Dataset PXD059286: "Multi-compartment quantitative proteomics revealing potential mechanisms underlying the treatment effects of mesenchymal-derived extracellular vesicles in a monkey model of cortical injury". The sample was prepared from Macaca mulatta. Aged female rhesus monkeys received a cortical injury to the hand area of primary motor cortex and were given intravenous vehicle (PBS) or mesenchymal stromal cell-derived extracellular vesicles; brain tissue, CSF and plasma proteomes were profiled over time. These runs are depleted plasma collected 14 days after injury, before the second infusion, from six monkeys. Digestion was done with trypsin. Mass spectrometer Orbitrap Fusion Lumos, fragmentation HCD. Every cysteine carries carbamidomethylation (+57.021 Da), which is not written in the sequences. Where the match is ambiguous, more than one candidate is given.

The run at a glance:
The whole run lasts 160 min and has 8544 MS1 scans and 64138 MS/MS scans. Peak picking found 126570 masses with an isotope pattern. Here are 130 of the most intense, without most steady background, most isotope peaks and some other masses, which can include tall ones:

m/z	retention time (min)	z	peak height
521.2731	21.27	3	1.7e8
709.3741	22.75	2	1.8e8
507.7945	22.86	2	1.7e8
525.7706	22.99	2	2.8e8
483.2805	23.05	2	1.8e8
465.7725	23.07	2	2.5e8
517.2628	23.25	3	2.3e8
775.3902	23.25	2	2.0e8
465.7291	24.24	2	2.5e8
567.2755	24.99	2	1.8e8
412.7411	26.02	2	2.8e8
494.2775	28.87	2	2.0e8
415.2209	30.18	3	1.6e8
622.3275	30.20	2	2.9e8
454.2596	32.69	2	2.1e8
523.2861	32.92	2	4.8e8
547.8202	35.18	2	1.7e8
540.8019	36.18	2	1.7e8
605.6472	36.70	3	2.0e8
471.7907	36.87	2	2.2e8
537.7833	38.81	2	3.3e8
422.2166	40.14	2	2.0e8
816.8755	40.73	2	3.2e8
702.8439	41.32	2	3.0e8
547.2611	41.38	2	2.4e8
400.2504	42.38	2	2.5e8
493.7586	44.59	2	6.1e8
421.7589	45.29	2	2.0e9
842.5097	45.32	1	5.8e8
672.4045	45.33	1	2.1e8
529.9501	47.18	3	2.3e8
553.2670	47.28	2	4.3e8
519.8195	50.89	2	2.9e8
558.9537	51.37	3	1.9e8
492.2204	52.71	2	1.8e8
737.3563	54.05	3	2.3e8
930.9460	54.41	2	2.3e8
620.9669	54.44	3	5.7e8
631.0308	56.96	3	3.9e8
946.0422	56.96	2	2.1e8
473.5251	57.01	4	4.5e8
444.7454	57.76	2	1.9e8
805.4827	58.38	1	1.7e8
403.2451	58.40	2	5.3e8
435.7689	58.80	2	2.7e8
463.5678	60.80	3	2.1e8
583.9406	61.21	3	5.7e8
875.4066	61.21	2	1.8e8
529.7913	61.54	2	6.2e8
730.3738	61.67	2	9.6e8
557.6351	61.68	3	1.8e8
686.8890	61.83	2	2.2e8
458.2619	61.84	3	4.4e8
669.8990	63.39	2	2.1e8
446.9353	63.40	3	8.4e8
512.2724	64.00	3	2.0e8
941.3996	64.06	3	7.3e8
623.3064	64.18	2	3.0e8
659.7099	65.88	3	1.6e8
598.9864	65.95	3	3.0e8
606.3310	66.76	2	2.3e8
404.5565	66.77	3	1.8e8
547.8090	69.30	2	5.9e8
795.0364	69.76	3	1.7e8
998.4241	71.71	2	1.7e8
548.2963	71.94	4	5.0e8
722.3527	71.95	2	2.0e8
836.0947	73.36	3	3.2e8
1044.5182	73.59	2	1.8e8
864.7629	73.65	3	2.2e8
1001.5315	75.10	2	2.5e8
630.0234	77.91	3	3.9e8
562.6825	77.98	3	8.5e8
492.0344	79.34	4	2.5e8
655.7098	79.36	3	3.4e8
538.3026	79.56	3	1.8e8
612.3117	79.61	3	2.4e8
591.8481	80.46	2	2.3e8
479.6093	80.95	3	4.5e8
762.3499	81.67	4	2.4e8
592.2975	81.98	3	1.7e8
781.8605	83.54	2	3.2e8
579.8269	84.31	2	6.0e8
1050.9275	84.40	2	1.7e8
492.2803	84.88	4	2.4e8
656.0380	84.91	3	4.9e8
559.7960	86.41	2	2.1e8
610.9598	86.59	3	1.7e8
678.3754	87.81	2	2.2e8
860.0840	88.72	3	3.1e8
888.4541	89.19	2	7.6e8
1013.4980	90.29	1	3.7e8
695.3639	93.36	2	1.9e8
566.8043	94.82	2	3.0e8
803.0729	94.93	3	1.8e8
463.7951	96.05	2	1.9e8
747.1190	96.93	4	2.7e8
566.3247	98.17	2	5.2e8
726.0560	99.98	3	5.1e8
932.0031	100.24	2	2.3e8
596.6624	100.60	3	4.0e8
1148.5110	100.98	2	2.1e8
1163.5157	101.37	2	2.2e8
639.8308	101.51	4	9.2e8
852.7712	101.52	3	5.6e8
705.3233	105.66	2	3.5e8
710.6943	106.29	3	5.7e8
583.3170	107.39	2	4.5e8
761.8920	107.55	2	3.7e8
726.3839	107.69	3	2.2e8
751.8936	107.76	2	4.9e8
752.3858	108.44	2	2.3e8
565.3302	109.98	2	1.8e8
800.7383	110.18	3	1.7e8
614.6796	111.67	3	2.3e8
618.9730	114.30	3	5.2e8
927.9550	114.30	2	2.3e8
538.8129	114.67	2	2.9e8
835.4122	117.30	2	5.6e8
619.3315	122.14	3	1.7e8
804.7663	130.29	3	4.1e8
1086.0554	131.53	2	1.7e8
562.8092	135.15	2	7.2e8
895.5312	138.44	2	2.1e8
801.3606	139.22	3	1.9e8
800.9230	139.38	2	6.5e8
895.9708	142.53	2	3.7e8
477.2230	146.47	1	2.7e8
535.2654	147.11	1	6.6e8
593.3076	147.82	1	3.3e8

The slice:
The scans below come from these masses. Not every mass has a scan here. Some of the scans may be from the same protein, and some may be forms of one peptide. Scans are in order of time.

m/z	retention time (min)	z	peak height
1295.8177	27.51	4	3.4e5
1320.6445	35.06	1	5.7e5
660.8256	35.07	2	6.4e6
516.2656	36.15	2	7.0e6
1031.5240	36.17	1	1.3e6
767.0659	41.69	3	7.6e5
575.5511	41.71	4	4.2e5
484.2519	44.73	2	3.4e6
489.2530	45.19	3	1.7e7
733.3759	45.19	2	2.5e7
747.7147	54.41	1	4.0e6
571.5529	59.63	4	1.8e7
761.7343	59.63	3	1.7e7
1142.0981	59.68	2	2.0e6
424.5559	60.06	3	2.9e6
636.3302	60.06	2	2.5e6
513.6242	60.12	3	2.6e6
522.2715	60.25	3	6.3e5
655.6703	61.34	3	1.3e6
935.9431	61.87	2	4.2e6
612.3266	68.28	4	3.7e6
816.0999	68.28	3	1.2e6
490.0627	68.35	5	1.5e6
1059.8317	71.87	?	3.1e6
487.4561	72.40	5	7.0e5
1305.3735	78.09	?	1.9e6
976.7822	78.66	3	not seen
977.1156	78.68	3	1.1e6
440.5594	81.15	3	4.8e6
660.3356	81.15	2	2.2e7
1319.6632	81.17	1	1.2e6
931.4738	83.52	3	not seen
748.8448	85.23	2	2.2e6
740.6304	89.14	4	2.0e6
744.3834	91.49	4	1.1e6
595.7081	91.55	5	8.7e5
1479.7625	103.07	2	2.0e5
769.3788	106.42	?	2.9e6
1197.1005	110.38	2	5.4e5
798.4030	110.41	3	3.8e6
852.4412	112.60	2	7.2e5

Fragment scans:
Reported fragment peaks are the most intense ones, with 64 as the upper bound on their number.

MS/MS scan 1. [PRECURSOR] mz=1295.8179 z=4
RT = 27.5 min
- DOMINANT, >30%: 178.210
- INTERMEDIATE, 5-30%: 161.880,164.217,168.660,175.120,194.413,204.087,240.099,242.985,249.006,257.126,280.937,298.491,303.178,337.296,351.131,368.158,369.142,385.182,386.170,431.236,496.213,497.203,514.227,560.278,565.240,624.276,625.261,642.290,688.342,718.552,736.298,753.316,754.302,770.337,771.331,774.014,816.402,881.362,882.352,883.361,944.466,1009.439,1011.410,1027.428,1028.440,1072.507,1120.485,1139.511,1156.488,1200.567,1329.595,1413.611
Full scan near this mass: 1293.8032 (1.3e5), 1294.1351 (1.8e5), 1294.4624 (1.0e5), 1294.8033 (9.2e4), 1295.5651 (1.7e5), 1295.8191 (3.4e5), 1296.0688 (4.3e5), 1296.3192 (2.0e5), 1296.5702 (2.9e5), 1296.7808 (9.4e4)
Best candidate: EQQQEQQQEQEQEQQQEQQQQQEQQQEQQQEQQQQQEQQR via the M+1 peak, 85%
Peak identities: 560.278 y(4), 1200.567 y(9), 496.213 b(4)-H2O, 368.158 b(3)-H2O, 240.099 b(2)-H2O, 625.261 b(5)-H2O, 369.142 b(3)-NH3, 944.466 y(7), 816.402 y(6), 754.302 b(6)-NH3, 497.203 b(4)-NH3, 688.342 y(5), 753.316 b(6)-H2O, 514.227 b(4), 1072.507 y(8), 1329.595 y(10), 1156.488 b(9), 303.178 y(2), 257.126 internal-QQ, 386.170 b(3), 881.362 b(7)-H2O, 1413.611 b(11), 1028.440 b(8) 13C, 883.361 b(7)-NH3 13C, 431.236 y(3), 1027.428 b(8), 882.352 b(7)-NH3, 771.331 b(6), 1009.439 b(8)-H2O, 385.182 internal-QQQ, 175.120 y(1)

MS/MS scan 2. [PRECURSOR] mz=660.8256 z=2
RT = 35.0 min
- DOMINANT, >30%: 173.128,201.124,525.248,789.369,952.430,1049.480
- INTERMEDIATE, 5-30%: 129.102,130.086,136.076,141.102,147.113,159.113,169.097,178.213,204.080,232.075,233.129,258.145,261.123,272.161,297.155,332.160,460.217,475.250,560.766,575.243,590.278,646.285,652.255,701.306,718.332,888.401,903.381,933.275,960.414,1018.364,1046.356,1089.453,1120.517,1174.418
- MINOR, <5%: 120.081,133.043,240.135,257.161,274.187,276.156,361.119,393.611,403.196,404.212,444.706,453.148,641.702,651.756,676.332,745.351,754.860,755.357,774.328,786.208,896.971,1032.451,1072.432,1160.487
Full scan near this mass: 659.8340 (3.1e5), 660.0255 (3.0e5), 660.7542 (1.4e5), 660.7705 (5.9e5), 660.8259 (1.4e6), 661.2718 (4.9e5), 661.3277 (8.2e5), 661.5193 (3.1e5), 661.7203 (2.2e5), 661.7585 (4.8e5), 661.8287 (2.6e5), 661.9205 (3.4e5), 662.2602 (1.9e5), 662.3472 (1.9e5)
Best candidate: SLAPYAQDAQEK, 99%
Peak identities: 525.248 y(9)++, 1049.480 y(9), 201.124 b(2), 789.369 y(7), 173.128 a(2), 952.430 y(8), 233.129 internal-PY-CO, 718.332 y(6), 1120.517 y(10), 261.123 internal-PY, 272.161 b(3), 147.113 y(1), 129.102 y(1)-H2O, 590.278 y(5), 560.766 y(10)++, 475.250 y(4), 258.145 y(2)-H2O, 332.160 internal-APY, 130.086 y(1)-NH3, 141.102 internal-AP-CO, 701.306 y(6)-NH3, 575.243 internal-PYAQD, 136.076 imm Y, 460.217 internal-PYAQ, 646.285 internal-PYAQDA, 169.097 internal-AP, 1032.451 y(9)-NH3, 404.212 y(3), 276.156 y(2), 403.196 internal-APYA

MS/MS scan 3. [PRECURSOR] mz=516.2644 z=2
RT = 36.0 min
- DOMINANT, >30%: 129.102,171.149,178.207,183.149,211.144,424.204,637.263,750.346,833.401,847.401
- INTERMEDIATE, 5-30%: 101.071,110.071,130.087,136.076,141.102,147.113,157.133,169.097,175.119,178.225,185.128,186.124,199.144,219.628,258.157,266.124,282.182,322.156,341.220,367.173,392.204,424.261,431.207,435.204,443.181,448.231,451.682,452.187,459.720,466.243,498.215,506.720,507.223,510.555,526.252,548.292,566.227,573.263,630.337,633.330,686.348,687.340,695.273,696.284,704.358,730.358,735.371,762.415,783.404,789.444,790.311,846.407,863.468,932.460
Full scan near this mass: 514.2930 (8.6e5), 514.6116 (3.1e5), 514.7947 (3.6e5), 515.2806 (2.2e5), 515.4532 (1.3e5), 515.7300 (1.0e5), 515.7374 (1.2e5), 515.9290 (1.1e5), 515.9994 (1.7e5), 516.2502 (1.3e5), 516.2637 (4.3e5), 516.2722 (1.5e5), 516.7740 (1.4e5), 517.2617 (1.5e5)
Best candidate: LAPLAEDM[+15.9949]R, 99%
Peak identities: 424.204 y(7)++, 637.263 y(5), 847.401 y(7), 750.346 y(6), 322.156 y(2), 573.263 y(5)-CH4SO, 157.133 a(2), 783.404 y(7)-CH4SO, 566.227 y(4), 175.119 y(1), 185.128 b(2), 686.348 y(6)-CH4SO, 392.204 y(7)-CH4SO++, 258.157 y(2)-CH4SO, 526.252 internal-PLAED, 282.182 b(3), 459.720 y(8)++

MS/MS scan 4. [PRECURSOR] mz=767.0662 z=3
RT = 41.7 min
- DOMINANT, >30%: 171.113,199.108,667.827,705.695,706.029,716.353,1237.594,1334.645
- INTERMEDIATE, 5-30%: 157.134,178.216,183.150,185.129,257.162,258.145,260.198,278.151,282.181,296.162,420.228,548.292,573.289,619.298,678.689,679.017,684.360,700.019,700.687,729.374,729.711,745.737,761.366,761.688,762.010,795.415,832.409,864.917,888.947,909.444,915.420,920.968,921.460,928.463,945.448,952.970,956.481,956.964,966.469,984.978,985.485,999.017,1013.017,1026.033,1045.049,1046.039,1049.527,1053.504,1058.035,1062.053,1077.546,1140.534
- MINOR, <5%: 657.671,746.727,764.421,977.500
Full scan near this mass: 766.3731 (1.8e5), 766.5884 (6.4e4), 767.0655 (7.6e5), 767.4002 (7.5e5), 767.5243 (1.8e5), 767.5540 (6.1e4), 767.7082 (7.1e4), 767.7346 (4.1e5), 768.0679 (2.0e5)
Compared with scan 3, the neutral mass is about 1267.66 Da heavier. The peaks in common include that scan's b(2) and b(3). Shifted by that mass, divided by the ion's charge: that scan's y(7)++ to 1058.035 (y(19)++ here).
Best candidate: LAPLAEDM[+15.9949]RGNLRGNTEGLQK, 90%
Peak identities: 706.029 y(19)+++ 13C, 705.695 y(19)+++, 1058.035 y(19)++, 745.737 prec-CH4SO+++, 1026.033 y(19)-CH4SO++, 1013.017 b(19)++, 1053.504 b(10)-NH3, 157.134 a(2), 952.970 y(17)++, 920.968 y(17)-CH4SO++, 795.415 y(14)++, 185.129 b(2), 729.711 y(20)+++ 13C, 257.162 y(2)-H2O, 258.145 y(2)-NH3, 729.374 y(20)+++, 282.181 b(3), 1049.527 y(19)-NH3++, 956.481 b(18)++

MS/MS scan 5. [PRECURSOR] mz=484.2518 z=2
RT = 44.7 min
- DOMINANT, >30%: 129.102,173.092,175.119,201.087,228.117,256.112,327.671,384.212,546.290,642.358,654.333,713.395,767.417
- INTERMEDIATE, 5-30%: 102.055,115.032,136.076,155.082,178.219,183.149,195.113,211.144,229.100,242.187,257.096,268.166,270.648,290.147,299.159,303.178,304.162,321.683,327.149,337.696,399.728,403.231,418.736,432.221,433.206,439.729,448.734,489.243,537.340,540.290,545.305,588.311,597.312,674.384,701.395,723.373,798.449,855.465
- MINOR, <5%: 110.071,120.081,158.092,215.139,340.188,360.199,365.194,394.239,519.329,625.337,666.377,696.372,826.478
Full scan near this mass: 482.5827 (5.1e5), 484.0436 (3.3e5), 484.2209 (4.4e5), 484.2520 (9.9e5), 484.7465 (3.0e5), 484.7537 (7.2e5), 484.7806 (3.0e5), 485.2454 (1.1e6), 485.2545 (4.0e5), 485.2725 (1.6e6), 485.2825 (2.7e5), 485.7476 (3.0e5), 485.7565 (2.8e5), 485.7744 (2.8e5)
Best candidate: AELGGHLDR, 99%
Peak identities: 654.333 y(6), 767.417 y(7), 201.087 b(2), 384.212 y(7)++, 173.092 a(2), 175.119 y(1), 327.671 y(6)++, 439.729 y(8)-H2O++, 597.312 y(5), 403.231 y(3), 299.159 y(5)++, 270.648 y(4)++, 540.290 y(4), 102.055 imm E, 290.147 y(2), 448.734 y(8)++, 365.194 internal-LGGH, 158.092 y(1)-NH3, 110.071 imm H

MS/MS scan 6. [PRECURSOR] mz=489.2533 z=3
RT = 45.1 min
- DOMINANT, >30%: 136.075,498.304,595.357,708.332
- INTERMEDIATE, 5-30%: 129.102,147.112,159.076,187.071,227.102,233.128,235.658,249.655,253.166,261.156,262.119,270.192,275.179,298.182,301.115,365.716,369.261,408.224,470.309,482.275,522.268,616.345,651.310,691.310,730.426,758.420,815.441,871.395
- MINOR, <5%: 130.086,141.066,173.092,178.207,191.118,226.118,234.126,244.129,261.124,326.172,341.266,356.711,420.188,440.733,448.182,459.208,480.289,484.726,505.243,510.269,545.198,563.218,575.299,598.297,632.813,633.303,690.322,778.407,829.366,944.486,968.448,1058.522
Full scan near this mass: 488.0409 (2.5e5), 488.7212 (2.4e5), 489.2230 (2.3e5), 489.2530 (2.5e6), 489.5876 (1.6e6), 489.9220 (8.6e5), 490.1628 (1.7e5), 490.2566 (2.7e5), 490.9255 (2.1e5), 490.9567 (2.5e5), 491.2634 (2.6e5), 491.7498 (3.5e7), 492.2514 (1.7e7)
Best candidate: LRVEPYGENFNK, 99%
Peak identities: 498.304 b(4), 708.332 y(6), 595.357 b(5), 136.075 imm Y, 298.182 b(5)++, 522.268 y(4), 261.156 y(2), 871.395 y(7), 408.224 y(3), 233.128 internal-PY-CO, 815.441 b(7), 129.102 y(1)-H2O, 651.310 y(5), 758.420 b(6), 470.309 a(4), 369.261 b(3), 253.166 b(2)-NH3, 730.426 a(6), 270.192 b(2), 249.655 b(4)++, 301.115 internal-GEN, 691.310 y(6)-NH3, 187.071 internal-GE, 262.119 internal-NF, 482.275 internal-RVEP, 227.102 internal-EP, 159.076 internal-GE-CO, 147.112 y(1), 234.126 internal-NF-CO, 944.486 b(8), 505.243 y(4)-NH3, 633.303 y(5)-H2O, 448.182 internal-GENF, 480.289 b(4)-H2O, 244.129 y(2)-NH3, 690.322 y(6)-H2O, 326.172 internal-VEP, 341.266 a(3), 484.726 y(8)++, 1058.522 b(9), 130.086 y(1)-NH3, 261.124 internal-PY, 968.448 y(8)

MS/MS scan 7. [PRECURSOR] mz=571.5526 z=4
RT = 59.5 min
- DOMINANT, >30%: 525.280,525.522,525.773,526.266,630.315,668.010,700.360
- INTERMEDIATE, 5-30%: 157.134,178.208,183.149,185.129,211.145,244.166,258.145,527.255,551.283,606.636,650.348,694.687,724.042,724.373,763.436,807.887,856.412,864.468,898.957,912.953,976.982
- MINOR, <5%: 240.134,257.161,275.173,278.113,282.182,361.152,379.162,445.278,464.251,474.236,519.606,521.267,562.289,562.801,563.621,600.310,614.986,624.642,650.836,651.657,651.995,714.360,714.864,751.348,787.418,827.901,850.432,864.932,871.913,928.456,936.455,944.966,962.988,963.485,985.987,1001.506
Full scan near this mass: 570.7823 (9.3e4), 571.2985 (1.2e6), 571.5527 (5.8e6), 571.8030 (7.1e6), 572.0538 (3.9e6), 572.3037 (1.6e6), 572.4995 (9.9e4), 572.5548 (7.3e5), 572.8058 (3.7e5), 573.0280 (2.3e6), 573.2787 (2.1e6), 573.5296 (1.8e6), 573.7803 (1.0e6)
Relative to scan 4, the neutral mass is about 16.00 Da lighter. Recurring here: that scan's b(2) and b(3). Shifted by that mass, divided by the ion's charge: that scan's y(14)++ to 787.418, y(17)++ to 944.966, y(19)+++ to 700.360, y(20)+++ to 724.042.
Best candidate: LAPLAEDMRGNLRGNTEGLQK, 90%
Peak identities: 700.360 y(19)+++, 525.773 y(19)++++ 13C, 525.522 y(19)++++, 525.280 y(14)+++, 630.315 y(17)+++, 668.010 y(18)+++, 183.149 internal-PL-CO, 157.134 a(2), 185.129 b(2), 211.145 internal-PL, 724.373 y(20)+++ 13C, 724.042 y(20)+++, 258.145 y(2)-NH3, 606.636 y(16)+++, 282.182 b(3), 787.418 y(14)++, 275.173 y(2), 944.966 y(17)++, 445.278 y(4), 1001.506 y(18)++, 936.455 y(17)-NH3++, 257.161 y(2)-H2O, 563.621 y(15)+++

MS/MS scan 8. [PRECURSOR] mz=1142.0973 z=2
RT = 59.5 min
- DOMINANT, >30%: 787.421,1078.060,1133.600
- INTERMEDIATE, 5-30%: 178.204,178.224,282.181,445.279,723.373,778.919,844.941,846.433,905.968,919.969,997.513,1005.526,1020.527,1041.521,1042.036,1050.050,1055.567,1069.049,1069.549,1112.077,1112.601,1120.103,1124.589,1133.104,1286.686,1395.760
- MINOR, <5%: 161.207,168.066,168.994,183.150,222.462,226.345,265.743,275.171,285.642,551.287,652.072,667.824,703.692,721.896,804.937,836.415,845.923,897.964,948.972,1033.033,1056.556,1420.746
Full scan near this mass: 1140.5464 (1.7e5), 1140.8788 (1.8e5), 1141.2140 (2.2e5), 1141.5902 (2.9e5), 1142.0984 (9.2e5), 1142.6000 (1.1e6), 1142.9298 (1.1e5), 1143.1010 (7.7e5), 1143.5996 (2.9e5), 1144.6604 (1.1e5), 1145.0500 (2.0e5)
The same neutral mass as scan 7, in a different charge state and at about the same time. The peaks in common include that scan's b(3), y(2), y(4) and y(14)++.
Best candidate: LAPLAEDMRGNLRGNTEGLQK, 99%
Peak identities: 1133.600 prec-NH3++, 787.421 y(14)++, 919.969 b(17)++, 1133.104 prec-H2O++, 1069.549 b(20)++ 13C, 1069.049 b(20)++, 846.433 y(8), 1041.521 y(19)-NH3++, 1050.050 y(19)++, 1286.686 y(12), 445.279 y(4), 844.941 y(15)++, 282.181 b(3), 997.513 b(9), 1420.746 b(13)-NH3, 275.171 y(2), 836.415 y(15)-NH3++, 721.896 y(13)++

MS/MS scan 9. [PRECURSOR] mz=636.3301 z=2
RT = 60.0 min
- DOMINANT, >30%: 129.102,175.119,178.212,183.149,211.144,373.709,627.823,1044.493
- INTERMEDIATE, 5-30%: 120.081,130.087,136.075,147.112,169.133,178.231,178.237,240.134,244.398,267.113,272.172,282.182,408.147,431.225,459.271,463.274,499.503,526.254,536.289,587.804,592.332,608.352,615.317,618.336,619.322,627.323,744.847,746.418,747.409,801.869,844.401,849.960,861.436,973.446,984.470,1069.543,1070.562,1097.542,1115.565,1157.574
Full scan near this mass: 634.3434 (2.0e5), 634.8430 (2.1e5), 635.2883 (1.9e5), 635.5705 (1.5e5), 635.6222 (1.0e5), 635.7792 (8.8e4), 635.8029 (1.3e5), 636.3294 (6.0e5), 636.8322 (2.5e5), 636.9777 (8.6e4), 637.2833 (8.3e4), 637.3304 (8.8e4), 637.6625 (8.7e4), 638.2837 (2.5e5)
Best candidate: PLAEDMRGNLR, 99%
Peak identities: 373.709 y(6)++, 627.823 prec-NH3++, 175.119 y(1), 183.149 a(2), 1044.493 y(9)-NH3, 211.144 b(2), 746.418 y(6), 627.323 prec-H2O++, 1097.542 b(10), 1069.543 a(10), 526.254 b(5), 1157.574 y(10)-NH3, 973.446 y(8)-NH3, 431.225 y(7)++, 459.271 y(4), 282.182 b(3), 587.804 y(10)++, 844.401 y(7)-NH3, 861.436 y(7), 984.470 b(9)

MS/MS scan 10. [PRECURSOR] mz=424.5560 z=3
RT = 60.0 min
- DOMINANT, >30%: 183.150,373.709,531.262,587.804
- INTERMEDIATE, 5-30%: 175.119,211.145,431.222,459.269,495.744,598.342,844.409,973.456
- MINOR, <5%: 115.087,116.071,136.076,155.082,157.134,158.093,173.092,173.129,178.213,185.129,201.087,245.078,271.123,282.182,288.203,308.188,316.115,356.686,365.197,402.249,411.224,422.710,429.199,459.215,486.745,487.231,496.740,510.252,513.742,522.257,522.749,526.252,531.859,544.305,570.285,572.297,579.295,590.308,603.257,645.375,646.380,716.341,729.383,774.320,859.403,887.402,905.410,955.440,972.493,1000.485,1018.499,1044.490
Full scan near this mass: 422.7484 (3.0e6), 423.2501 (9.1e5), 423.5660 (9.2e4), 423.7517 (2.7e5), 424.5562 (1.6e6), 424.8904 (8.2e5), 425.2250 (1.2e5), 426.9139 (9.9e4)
The same neutral mass as scan 9, at another charge and at about the same time. Recurring here: that scan's b(2), b(3), b(5), y(1), y(4), y(6)++, y(7)++ and y(10)++.
Best candidate: PLAEDMRGNLR, 99%
Peak identities: 587.804 y(10)++, 373.709 y(6)++, 531.262 y(9)++, 183.150 a(2), 175.119 y(1), 211.145 b(2), 459.269 y(4), 431.222 y(7)++, 844.409 y(7)-NH3, 973.456 y(8)-NH3, 495.744 y(8)++, 598.342 y(5)-NH3, 1044.490 y(9)-NH3, 526.252 b(5), 185.129 internal-LA, 729.383 y(6)-NH3, 173.092 internal-AE-CO, 316.115 internal-AED, 157.134 internal-LA-CO, 365.197 y(6)-NH3++, 579.295 y(10)-NH3++, 158.093 y(1)-NH3, 201.087 internal-AE, 522.749 y(9)-NH3++, 282.182 b(3), 411.224 b(4), 487.231 y(8)-NH3++, 522.257 y(9)-H2O++, 429.199 internal-LAED, 308.188 y(5)++, 288.203 y(2), 245.078 internal-ED, 402.249 y(3), 422.710 y(7)-NH3++, 459.215 internal-MRGN

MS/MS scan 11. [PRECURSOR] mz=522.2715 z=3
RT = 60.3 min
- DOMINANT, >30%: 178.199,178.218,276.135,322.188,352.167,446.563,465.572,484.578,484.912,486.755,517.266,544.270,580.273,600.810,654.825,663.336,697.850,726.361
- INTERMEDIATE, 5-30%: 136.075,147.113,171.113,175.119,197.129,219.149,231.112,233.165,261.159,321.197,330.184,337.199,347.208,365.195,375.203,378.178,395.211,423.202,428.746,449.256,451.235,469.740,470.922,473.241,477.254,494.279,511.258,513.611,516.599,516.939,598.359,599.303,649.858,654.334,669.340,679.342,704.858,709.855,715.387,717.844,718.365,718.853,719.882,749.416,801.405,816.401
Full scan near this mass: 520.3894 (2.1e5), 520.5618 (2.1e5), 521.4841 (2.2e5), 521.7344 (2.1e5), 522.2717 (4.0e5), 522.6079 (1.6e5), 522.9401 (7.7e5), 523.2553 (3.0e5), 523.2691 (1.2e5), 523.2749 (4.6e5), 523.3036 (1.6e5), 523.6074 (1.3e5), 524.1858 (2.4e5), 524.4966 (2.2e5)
Best candidate: LGGHLDRHVEEFR, 99%
Peak identities: 726.361 y(12)++, 484.912 y(12)+++ 13C, 484.578 y(12)+++, 600.810 y(9)++, 446.563 y(10)+++, 322.188 y(2), 544.270 y(8)++, 697.850 y(11)++, 486.755 y(7)++, 580.273 y(4), 465.572 y(11)+++, 669.340 y(10)++, 816.401 y(6), 423.202 internal-GHLD, 337.199 a(4), 375.203 b(7)++, 516.599 prec-NH3+++, 175.119 y(1), 365.195 b(4), 171.113 b(2), 679.342 y(5), 451.235 y(3), 717.844 y(12)-NH3++

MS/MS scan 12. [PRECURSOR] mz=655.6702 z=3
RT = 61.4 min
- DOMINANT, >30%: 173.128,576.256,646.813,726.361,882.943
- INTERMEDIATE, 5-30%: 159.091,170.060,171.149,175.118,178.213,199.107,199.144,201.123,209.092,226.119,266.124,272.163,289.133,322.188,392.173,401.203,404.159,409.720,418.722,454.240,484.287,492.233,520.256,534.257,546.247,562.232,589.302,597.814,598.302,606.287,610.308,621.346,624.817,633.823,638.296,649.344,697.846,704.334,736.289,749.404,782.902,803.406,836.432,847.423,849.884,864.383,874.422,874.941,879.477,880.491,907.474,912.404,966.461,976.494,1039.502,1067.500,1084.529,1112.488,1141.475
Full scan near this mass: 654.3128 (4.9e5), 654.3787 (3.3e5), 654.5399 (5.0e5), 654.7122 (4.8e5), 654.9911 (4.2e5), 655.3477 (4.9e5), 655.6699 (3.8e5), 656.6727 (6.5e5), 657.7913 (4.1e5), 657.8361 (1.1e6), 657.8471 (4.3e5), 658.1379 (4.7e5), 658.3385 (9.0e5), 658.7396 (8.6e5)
Against scan 11, this peptide measures about 400.20 Da heavier. The peaks in common include scan 11's y(1), y(2), y(11)++ and y(12)++.
Best candidate: SLAELGGHLDRHVEEFR, 99%
Peak identities: 882.943 y(15)++, 173.128 a(2), 726.361 y(12)++, 782.902 y(13)++, 847.423 y(14)++, 201.123 b(2), 272.163 b(3), 175.118 y(1), 697.846 y(11)++, 322.188 y(2), 226.119 y(3)++, 874.422 y(15)-NH3++, 401.203 b(4)

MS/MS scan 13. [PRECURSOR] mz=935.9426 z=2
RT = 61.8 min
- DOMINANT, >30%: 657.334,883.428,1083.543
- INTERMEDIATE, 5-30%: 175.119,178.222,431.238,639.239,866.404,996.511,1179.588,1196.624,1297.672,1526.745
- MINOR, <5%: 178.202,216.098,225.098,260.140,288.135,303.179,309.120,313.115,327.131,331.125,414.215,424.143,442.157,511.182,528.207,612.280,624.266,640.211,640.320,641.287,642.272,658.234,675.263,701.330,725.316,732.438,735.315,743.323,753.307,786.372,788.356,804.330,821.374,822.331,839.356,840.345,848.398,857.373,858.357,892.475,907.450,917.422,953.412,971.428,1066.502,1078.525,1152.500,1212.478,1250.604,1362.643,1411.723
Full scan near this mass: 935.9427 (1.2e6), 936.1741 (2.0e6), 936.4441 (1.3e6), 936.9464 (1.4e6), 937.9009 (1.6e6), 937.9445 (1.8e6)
Best candidate: ESQDNTLSLPEPEQQR, 99%
Peak identities: 883.428 y(7), 1083.543 y(9), 657.334 y(5), 996.511 y(8), 1196.624 y(10), 1297.672 y(11), 175.119 y(1), 866.404 y(7)-NH3, 1179.588 y(10)-NH3, 1526.745 y(13), 431.238 y(3), 1411.723 y(12), 327.131 b(3)-H2O, 442.157 b(4)-H2O, 216.098 internal-SQ, 331.125 internal-SQD, 857.373 b(8)-H2O, 414.215 y(3)-NH3, 313.115 internal-SQD-H2O, 658.234 b(6)-NH3, 788.356 b(7), 303.179 y(2), 858.357 b(8)-NH3, 675.263 b(6), 786.372 y(6), 1066.502 y(9)-NH3, 971.428 b(9)-NH3

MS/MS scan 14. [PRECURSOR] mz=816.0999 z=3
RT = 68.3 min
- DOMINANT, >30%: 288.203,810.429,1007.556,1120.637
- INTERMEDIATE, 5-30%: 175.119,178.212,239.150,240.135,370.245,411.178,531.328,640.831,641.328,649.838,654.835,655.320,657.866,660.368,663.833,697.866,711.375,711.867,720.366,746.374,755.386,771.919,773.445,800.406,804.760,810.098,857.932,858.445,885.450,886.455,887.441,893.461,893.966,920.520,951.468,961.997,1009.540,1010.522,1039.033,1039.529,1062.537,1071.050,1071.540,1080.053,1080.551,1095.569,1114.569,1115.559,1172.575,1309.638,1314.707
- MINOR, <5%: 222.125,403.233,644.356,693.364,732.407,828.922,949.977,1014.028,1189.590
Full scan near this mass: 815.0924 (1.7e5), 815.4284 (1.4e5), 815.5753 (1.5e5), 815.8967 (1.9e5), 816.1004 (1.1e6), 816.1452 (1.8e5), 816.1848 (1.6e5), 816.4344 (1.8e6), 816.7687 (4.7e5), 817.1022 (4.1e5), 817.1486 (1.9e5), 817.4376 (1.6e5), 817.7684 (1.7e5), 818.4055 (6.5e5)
Best candidate: QKLGPHAGDVEGHLSFLEKDLR, 99%
Peak identities: 288.203 y(2), 1007.556 y(8), 810.429 prec-NH3+++, 1120.637 y(9), 1039.529 y(19)++ 13C, 1071.540 b(20)-NH3++, 810.098 prec-H2O+++, 239.150 b(2)-H2O, 655.320 b(13)-NH3++, 920.520 y(7), 773.445 y(6), 1172.575 b(12)-NH3, 1095.569 y(20)++, 1039.033 y(19)++, 660.368 y(5), 240.135 b(2)-NH3, 531.328 y(4), 1010.522 y(18)++, 1080.551 b(20)++ 13C, 370.245 b(3), 175.119 y(1), 663.833 b(13)++, 893.966 b(17)++, 711.867 b(14)-NH3++, 720.366 b(14)++, 771.919 y(13)++, 1314.707 y(11), 711.375 b(14)-H2O++, 1115.559 b(11)-NH3, 755.386 b(15)-NH3++, 1071.050 b(20)-H2O++, 887.441 b(9)-NH3, 961.997 y(17)++, 1080.053 b(20)++, 886.455 b(9)-H2O, 657.866 y(11)++, 1309.638 b(13)-NH3, 857.932 y(15)++, 654.835 b(13)-H2O++, 1114.569 b(11)-H2O, 885.450 b(17)-NH3++, 893.461 y(16)++, 828.922 b(16)-NH3++, 949.977 b(18)-NH3++, 1014.028 b(19)-NH3++, 403.233 y(3), 1189.590 b(12), 644.356 b(6)-NH3, 732.407 b(7)

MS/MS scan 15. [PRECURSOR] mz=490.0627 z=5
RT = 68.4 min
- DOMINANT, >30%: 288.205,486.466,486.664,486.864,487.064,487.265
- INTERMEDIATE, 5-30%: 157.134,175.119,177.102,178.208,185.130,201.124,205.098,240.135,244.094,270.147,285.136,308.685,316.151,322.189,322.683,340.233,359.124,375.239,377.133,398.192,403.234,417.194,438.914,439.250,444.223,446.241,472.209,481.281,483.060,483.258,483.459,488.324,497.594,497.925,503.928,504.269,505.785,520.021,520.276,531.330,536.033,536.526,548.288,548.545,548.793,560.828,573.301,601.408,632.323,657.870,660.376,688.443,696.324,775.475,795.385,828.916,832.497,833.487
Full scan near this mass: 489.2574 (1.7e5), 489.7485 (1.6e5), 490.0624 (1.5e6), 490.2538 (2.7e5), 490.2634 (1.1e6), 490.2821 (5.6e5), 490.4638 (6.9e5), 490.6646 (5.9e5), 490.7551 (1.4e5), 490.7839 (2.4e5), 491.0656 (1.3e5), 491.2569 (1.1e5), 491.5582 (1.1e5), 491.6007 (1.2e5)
Same neutral mass as scan 14, in a different charge state and at about the same time. The peaks in common include scan 14's y(1), y(2), y(3), y(4), y(5) and y(11)++.
Best candidate: QKLGPHAGDVEGHLSFLEKDLR, 90%
Peak identities: 486.664 prec-NH3^5, 487.064 prec-NH3^5 13C2, 486.864 prec-NH3^5 13C, 288.205 y(2), 486.466 prec-H2O^5, 487.265 prec-NH3^5 13C3, 403.234 y(3), 531.330 y(4), 660.376 y(5), 240.135 b(2)-NH3, 444.223 b(9)-NH3++, 322.189 b(6)-H2O++, 244.094 internal-AGD, 438.914 y(11)+++, 560.828 y(9)++, 175.119 y(1), 322.683 b(6)-NH3++, 657.870 y(11)++, 828.916 b(16)-NH3++

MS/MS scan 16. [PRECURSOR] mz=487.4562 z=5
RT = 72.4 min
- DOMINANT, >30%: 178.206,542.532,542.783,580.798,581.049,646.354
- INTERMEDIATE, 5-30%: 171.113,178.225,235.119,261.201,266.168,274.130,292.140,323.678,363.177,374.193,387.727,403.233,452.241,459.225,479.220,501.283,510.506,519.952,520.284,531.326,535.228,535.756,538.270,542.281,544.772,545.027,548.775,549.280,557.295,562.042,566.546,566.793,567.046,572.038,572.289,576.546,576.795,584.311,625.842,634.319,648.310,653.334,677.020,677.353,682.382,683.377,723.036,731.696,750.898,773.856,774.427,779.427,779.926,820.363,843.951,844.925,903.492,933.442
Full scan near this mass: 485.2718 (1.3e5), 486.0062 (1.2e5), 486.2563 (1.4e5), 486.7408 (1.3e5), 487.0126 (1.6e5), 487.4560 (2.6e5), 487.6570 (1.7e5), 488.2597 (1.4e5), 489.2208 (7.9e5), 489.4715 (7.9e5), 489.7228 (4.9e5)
Best candidate: LGPHAGDVEGHLSFLEKDLRDK, 99%
Peak identities: 646.354 y(5), 531.326 y(4), 682.382 y(11)++, 677.353 y(18)+++ 13C, 625.842 y(10)++, 520.284 y(13)+++ 13C, 653.334 y(17)+++, 292.140 internal-GPH, 171.113 b(2), 452.241 y(7)++, 843.951 y(14)++, 903.492 y(7), 387.727 y(6)++, 519.952 y(13)+++, 634.319 y(16)+++, 648.310 b(7), 677.020 y(18)+++, 779.427 y(13)++, 266.168 y(4)++, 535.756 b(11)++, 323.678 y(5)++, 750.898 y(12)++, 374.193 b(8)++, 933.442 b(10), 363.177 internal-GPHA

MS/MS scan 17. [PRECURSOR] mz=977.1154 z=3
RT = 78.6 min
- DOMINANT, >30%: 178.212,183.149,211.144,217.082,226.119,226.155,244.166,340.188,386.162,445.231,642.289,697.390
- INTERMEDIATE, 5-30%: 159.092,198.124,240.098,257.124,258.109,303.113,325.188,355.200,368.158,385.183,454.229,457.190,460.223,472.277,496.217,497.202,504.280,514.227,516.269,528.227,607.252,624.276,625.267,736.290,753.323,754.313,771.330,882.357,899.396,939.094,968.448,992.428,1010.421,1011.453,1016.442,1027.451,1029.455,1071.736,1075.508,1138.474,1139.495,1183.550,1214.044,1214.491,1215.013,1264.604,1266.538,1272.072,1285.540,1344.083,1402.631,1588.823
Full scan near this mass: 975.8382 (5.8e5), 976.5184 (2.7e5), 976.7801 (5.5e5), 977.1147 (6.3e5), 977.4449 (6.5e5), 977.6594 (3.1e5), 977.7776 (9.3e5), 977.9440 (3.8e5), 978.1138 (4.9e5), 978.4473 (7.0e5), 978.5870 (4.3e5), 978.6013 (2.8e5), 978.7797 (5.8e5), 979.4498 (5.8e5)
Best candidate: EQQQQEQQQEQQQEQVQM[+15.9949]LAPLES via the M+1 peak, 90%
Peak identities: 445.231 y(4), 340.188 internal-PLE, 217.082 y(2)-H2O, 642.289 b(5), 368.158 b(3)-H2O, 1010.421 b(8)-NH3, 240.098 b(2)-H2O, 497.202 b(4)-NH3, 771.330 b(6), 496.217 b(4)-H2O, 753.323 b(6)-H2O, 624.276 b(5)-H2O, 514.227 b(4), 899.396 b(7), 258.109 b(2), 1027.451 b(8), 1266.538 b(10)-H2O, 1138.474 b(9)-NH3, 385.183 internal-QQQ, 460.223 internal-QM[+15.9949]LA, 516.269 y(5), 882.357 b(7)-NH3

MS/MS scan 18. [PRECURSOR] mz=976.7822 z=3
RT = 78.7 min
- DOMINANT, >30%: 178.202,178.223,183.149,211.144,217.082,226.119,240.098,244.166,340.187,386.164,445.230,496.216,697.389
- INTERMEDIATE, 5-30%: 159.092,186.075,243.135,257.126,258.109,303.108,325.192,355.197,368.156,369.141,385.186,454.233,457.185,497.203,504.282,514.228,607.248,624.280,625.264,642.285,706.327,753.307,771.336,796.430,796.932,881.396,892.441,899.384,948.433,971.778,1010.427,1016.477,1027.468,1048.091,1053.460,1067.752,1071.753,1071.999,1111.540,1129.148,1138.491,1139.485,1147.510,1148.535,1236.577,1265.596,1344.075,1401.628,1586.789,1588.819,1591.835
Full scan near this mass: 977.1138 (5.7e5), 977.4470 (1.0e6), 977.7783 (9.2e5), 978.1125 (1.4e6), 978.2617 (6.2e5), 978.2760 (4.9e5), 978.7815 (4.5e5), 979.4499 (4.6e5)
Best candidate: EQQQQEQQQEQQQEQVQM[+15.9949]LAPLES, 90%
Peak identities: 445.230 y(4), 340.187 internal-PLE, 217.082 y(2)-H2O, 496.216 b(4)-H2O, 386.164 b(3), 240.098 b(2)-H2O, 642.285 b(5), 497.203 b(4)-NH3, 368.156 b(3)-H2O, 514.228 b(4), 625.264 b(5)-NH3, 899.384 b(7), 258.109 b(2), 369.141 b(3)-NH3, 1010.427 b(8)-NH3, 771.336 b(6), 753.307 b(6)-H2O, 1139.485 b(9)-NH3 13C, 385.186 internal-QQQ, 1138.491 b(9)-NH3, 624.280 b(5)-H2O

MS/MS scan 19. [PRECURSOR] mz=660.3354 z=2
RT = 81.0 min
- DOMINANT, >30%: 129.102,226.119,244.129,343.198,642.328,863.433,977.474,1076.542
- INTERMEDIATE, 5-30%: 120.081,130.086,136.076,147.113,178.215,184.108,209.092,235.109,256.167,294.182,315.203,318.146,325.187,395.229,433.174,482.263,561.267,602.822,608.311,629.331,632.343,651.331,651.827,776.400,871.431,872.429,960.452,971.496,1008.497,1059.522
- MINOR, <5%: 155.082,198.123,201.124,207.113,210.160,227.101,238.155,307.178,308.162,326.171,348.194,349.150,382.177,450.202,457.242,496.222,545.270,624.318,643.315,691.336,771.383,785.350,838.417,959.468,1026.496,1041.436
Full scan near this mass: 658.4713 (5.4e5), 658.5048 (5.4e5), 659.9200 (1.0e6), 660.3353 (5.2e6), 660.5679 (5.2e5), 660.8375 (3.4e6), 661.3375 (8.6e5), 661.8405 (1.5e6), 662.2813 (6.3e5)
Best candidate: DKVNSFFSTFK, 99%
Peak identities: 977.474 y(8), 129.102 y(1)-H2O, 1076.542 y(9), 226.119 b(2)-H2O, 244.129 b(2), 863.433 y(7), 343.198 b(3), 325.187 b(3)-H2O, 120.081 imm F, 482.263 y(4), 651.827 prec-NH3++, 147.113 y(1), 629.331 y(5), 776.400 y(6), 294.182 y(2), 960.452 y(8)-NH3, 395.229 y(3), 602.822 y(10)++, 315.203 a(3), 130.086 y(1)-NH3, 651.331 prec-H2O++, 235.109 internal-SF, 1059.522 y(9)-NH3, 326.171 b(3)-NH3, 691.336 b(6), 227.101 b(2)-NH3, 349.150 internal-NSF, 838.417 b(7), 207.113 internal-SF-CO, 959.468 y(8)-H2O, 1026.496 b(9), 457.242 b(4), 496.222 internal-NSFF, 382.177 internal-SFF

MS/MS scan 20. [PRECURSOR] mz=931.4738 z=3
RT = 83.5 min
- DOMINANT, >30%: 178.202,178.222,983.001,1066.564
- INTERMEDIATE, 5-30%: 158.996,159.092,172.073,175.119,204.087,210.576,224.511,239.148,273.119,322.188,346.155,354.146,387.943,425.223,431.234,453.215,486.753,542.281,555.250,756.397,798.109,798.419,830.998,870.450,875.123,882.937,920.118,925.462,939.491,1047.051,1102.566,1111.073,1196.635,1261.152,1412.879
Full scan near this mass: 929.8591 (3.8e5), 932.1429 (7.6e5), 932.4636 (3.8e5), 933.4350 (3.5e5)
Compared with scan 12, this peptide measures about 827.41 Da heavier. Shared peaks include scan 12's y(1), y(2) and y(15)++.
Best candidate: GNTEGLQKSLAELGGHLDRHVEEFR, 90%
Peak identities: 983.001 y(17)++, 1047.051 y(18)++, 322.188 y(2), 1111.073 y(19)++, 486.753 y(7)++, 1102.566 y(19)-NH3++, 925.462 prec-H2O+++, 939.491 y(16)++, 555.250 b(6)-NH3, 175.119 y(1), 882.937 y(15)++, 273.119 b(3), 172.073 b(2)

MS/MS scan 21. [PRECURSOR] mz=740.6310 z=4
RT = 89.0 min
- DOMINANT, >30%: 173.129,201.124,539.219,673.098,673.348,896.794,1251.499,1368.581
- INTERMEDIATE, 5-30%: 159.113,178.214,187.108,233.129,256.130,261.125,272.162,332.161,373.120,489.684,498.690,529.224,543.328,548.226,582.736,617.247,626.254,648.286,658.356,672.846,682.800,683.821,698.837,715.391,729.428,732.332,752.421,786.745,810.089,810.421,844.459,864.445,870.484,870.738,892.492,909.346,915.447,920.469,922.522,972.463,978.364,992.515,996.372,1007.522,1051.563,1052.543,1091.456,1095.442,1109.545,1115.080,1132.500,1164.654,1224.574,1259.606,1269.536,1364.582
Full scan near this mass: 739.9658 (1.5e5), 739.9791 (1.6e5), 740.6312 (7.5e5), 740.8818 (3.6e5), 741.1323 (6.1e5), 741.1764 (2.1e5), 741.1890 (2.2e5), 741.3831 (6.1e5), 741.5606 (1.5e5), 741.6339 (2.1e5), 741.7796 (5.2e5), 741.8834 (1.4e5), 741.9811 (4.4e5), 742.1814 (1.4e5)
Best candidate: SLAPYAQDAQEKLN[+0.9840]HQLEGLAFQMKK, 65%; else SLAPYAQDAQ[+0.9840]EKLNHQLEGLAFQMKK, 10%
Peak identities (best match): 173.129 a(2), 201.124 b(2), 896.794 y(23)+++, 673.348 y(23)++++ 13C2, 673.098 y(23)++++ 13C, 672.846 y(23)++++, 715.391 y(12)++, 810.421 y(21)+++ 13C, 920.469 y(24)+++, 272.162 b(3), 1051.563 y(9), 864.445 y(22)+++, 332.161 internal-APY, 922.522 y(8), 1115.080 y(19)++, 1164.654 y(10), 810.089 y(21)+++, 752.421 y(6)

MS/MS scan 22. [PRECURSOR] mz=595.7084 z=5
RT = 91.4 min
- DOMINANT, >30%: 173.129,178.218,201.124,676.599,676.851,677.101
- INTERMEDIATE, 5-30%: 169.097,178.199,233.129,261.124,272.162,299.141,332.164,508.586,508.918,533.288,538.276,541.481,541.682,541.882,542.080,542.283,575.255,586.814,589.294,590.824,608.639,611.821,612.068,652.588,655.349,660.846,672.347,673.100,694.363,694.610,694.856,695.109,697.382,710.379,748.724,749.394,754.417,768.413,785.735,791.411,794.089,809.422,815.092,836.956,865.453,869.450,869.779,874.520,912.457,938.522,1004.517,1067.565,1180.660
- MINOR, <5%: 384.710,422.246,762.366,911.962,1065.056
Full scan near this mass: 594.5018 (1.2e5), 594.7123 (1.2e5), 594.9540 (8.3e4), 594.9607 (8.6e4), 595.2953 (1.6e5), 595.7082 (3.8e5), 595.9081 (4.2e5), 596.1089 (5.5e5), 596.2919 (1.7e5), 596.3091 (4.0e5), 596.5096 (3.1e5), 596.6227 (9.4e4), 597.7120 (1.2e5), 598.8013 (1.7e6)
Best candidate: SLAPYAQDAQEKLNHQLEGLAFQM[+15.9949]KK, 99%
Peak identities: 173.129 a(2), 201.124 b(2), 541.682 y(23)^5 13C, 869.779 y(22)+++ 13C, 233.129 y(5)+++, 815.092 y(21)+++, 541.882 y(23)^5 13C2, 272.162 b(3), 768.413 y(6), 541.481 y(23)^5, 697.382 y(5), 1067.565 y(9), 938.522 y(8), 748.724 y(19)+++, 869.450 y(22)+++, 791.411 y(20)+++, 332.164 internal-APY, 590.824 y(10)++, 542.080 y(23)^5 13C3, 533.288 y(4)-NH3, 1180.660 y(10), 836.956 y(14)++, 710.379 y(18)+++, 874.520 y(8)-CH4SO, 422.246 y(3), 1065.056 y(18)++, 384.710 y(6)++

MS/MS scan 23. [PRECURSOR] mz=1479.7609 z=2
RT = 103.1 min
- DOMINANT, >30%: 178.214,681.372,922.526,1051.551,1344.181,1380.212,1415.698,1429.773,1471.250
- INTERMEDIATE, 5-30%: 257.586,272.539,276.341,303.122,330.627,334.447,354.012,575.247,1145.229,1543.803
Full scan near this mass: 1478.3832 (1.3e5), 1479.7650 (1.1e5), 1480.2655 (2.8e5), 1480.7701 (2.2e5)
Relative to scan 22, the neutral mass is about 16.00 Da lighter. Shifted by that mass: that scan's y(5) to 681.372, y(8) to 922.526, y(9) to 1051.551.
Best candidate: SLAPYAQDAQEKLNHQLEGLAFQMKK, 60%
Peak identities: 1471.250 prec-NH3++, 1344.181 y(23)++, 922.526 y(8), 1051.551 y(9), 681.372 y(5), 1429.773 y(12), 1415.698 b(13), 1543.803 y(13), 575.247 internal-PYAQD

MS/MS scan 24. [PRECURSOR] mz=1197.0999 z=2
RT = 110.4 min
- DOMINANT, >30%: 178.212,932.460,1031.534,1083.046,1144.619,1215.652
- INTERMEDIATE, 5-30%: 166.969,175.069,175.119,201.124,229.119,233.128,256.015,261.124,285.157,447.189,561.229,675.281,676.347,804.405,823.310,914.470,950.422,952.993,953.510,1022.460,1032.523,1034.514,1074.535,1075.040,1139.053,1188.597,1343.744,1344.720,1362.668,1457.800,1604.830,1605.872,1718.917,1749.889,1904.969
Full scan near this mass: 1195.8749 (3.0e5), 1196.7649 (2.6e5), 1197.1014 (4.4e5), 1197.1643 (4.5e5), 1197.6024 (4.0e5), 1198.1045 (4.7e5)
Best candidate: VEPYGENFNKALVQQMEQLR, 99%
Peak identities: 1083.046 y(18)++, 1215.652 y(10), 1144.619 y(9), 932.460 y(7), 1031.534 y(8), 1457.800 y(12), 1075.040 y(18)-NH3++ 13C, 1343.744 y(11), 1074.535 y(18)-NH3++, 447.189 internal-EPYG, 1188.597 prec-NH3++, 804.405 y(6), 1718.917 y(14), 175.119 y(1), 561.229 internal-PYGEN, 1139.053 y(19)-NH3++, 676.347 y(5), 261.124 internal-PY, 1904.969 y(16), 952.993 y(16)++, 229.119 b(2), 1362.668 b(12), 1034.514 y(17)++, 233.128 internal-PY-CO, 201.124 a(2)

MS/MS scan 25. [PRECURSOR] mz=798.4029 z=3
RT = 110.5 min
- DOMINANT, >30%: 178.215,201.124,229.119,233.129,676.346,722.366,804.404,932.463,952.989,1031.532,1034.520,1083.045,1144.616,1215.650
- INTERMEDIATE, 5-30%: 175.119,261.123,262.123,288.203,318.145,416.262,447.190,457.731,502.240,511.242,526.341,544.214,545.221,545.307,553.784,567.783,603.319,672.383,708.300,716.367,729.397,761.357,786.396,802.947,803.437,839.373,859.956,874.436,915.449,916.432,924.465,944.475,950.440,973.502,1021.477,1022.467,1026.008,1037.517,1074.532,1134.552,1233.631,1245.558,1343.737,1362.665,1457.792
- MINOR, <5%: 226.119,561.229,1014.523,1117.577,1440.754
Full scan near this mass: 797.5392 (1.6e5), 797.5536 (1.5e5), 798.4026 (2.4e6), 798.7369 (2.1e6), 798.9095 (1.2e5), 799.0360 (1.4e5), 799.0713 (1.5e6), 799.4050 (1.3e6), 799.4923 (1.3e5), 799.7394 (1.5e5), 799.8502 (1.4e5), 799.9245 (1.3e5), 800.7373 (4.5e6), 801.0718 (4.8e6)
The same neutral mass as scan 24, at another charge and at about the same time. Recurring here: scan 24's y(8), y(9), y(10), y(11), y(12), y(16)++, y(17)++ and y(18)++.
Best candidate: VEPYGENFNKALVQQMEQLR, 99%
Peak identities: 932.463 y(7), 1083.045 y(18)++, 233.129 internal-PY-CO, 1031.532 y(8), 952.989 y(16)++, 201.124 a(2), 804.404 y(6), 722.366 b(13)-H2O++, 1215.650 y(10), 1144.616 y(9), 229.119 b(2), 1034.520 y(17)++, 676.346 y(5), 545.307 y(4), 261.123 internal-PY, 859.956 y(14)++, 175.119 y(1), 1074.532 y(18)-NH3++, 457.731 y(7)-H2O++, 416.262 y(3), 447.190 internal-EPYG, 1457.792 y(12), 944.475 y(16)-NH3++, 1343.737 y(11), 708.300 internal-PYGENF, 318.145 internal-PYG, 729.397 y(12)++, 916.432 b(16)-NH3++, 1362.665 b(12), 288.203 y(2), 786.396 y(6)-H2O, 1026.008 y(17)-NH3++, 672.383 y(11)++, 561.229 internal-PYGEN, 1440.754 y(12)-NH3

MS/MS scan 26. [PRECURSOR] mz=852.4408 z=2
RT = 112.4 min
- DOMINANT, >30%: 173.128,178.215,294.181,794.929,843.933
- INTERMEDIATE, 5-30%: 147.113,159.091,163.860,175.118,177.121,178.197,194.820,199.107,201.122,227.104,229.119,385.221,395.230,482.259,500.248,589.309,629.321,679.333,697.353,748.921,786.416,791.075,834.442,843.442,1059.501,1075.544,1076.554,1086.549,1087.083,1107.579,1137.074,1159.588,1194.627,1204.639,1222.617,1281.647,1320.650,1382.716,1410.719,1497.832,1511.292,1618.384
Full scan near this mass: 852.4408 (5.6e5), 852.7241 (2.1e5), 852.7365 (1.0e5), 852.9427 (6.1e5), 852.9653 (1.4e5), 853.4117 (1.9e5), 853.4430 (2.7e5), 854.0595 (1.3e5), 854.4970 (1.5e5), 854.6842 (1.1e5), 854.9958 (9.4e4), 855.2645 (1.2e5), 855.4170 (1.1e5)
Compared with scan 19, the neutral mass is about 384.21 Da heavier. Shared peaks include scan 19's y(1), y(2), y(3), y(4), y(5) and y(9). Shifted by that mass, divided by the ion's charge: that scan's b(6) to 1075.544 (b(9) here), b(7) to 1222.617 (b(10) here), b(9) to 1410.719 (b(12) here), y(10)++ to 794.929 (y(13)++ here).
Best candidate: DLRDKVNSFFSTFK, 99%
Peak identities: 794.929 y(13)++, 843.933 prec-NH3++, 294.181 y(2), 482.259 y(4), 147.113 y(1), 843.442 prec-H2O++, 500.248 b(4), 395.230 y(3), 1222.617 b(10), 1194.627 a(10), 697.353 b(12)-NH3++, 201.122 a(2), 629.321 y(5), 1076.554 y(9), 1382.716 a(12), 1204.639 y(10), 1075.544 b(9), 1059.501 y(9)-NH3, 1410.719 b(12), 385.221 b(3), 786.416 y(13)-NH3++, 229.119 b(2)

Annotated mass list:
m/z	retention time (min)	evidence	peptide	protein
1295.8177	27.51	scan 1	EQQQEQQQEQEQEQQQEQQQQQEQQQEQQQEQQQQQEQQR via the M+1 peak	APOA4
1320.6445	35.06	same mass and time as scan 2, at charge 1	SLAPYAQDAQEK	APOA4
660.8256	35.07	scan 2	SLAPYAQDAQEK	APOA4
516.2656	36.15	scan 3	LAPLAEDM[+15.9949]R	APOA4
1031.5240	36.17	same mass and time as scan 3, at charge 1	LAPLAEDM[+15.9949]R	APOA4
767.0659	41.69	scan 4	LAPLAEDM[+15.9949]RGNLRGNTEGLQK	APOA4
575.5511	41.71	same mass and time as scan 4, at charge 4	LAPLAEDM[+15.9949]RGNLRGNTEGLQK	APOA4
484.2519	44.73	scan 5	AELGGHLDR	APOA4
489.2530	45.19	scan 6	LRVEPYGENFNK	APOA4
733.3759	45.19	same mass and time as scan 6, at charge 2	LRVEPYGENFNK	APOA4
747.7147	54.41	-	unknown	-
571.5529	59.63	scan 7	LAPLAEDMRGNLRGNTEGLQK	APOA4
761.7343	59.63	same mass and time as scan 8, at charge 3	LAPLAEDMRGNLRGNTEGLQK	APOA4
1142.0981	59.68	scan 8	LAPLAEDMRGNLRGNTEGLQK	APOA4
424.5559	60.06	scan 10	PLAEDMRGNLR	APOA4
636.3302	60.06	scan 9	PLAEDMRGNLR	APOA4
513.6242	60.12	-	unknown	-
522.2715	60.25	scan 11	LGGHLDRHVEEFR	APOA4
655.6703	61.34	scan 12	SLAELGGHLDRHVEEFR	APOA4
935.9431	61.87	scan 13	ESQDNTLSLPEPEQQR	APOA4
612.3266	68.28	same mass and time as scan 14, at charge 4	QKLGPHAGDVEGHLSFLEKDLR	APOA4
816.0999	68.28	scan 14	QKLGPHAGDVEGHLSFLEKDLR	APOA4
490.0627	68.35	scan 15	QKLGPHAGDVEGHLSFLEKDLR	APOA4
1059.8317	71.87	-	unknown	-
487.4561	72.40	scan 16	LGPHAGDVEGHLSFLEKDLRDK	APOA4
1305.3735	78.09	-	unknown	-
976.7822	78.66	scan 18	EQQQQEQQQEQQQEQVQM[+15.9949]LAPLES	APOA4
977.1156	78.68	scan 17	EQQQQEQQQEQQQEQVQM[+15.9949]LAPLES via the M+1 peak	APOA4
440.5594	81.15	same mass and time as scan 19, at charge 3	DKVNSFFSTFK	APOA4
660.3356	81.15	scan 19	DKVNSFFSTFK	APOA4
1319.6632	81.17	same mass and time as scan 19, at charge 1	DKVNSFFSTFK	APOA4
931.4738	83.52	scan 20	GNTEGLQKSLAELGGHLDRHVEEFR	APOA4
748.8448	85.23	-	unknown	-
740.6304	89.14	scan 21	SLAPYAQDAQEKLN[+0.9840]HQLEGLAFQMKK (uncertain)	APOA4, if the peptide is right
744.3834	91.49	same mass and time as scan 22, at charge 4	SLAPYAQDAQEKLNHQLEGLAFQM[+15.9949]KK	APOA4
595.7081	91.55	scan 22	SLAPYAQDAQEKLNHQLEGLAFQM[+15.9949]KK	APOA4
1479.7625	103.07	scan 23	SLAPYAQDAQEKLNHQLEGLAFQMKK (uncertain)	APOA4, if the peptide is right
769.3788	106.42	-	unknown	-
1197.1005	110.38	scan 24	VEPYGENFNKALVQQMEQLR	APOA4
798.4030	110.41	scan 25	VEPYGENFNKALVQQMEQLR	APOA4
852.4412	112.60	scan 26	DLRDKVNSFFSTFK	APOA4

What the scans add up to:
- Scans 1, 2, 3, 4, 5, 6, 7, 8, 9, 10, 11, 12, 13, 14, 15, 16, 17, 18, 19, 20, 22, 24, 25 and 26: 18 peptides of Apolipoprotein A-IV (APOA4, F7FQN6). These scans cover residues 222-247, 267-359 and 362-441 of its 441 residues. Scans 21 and 23 may belong here too.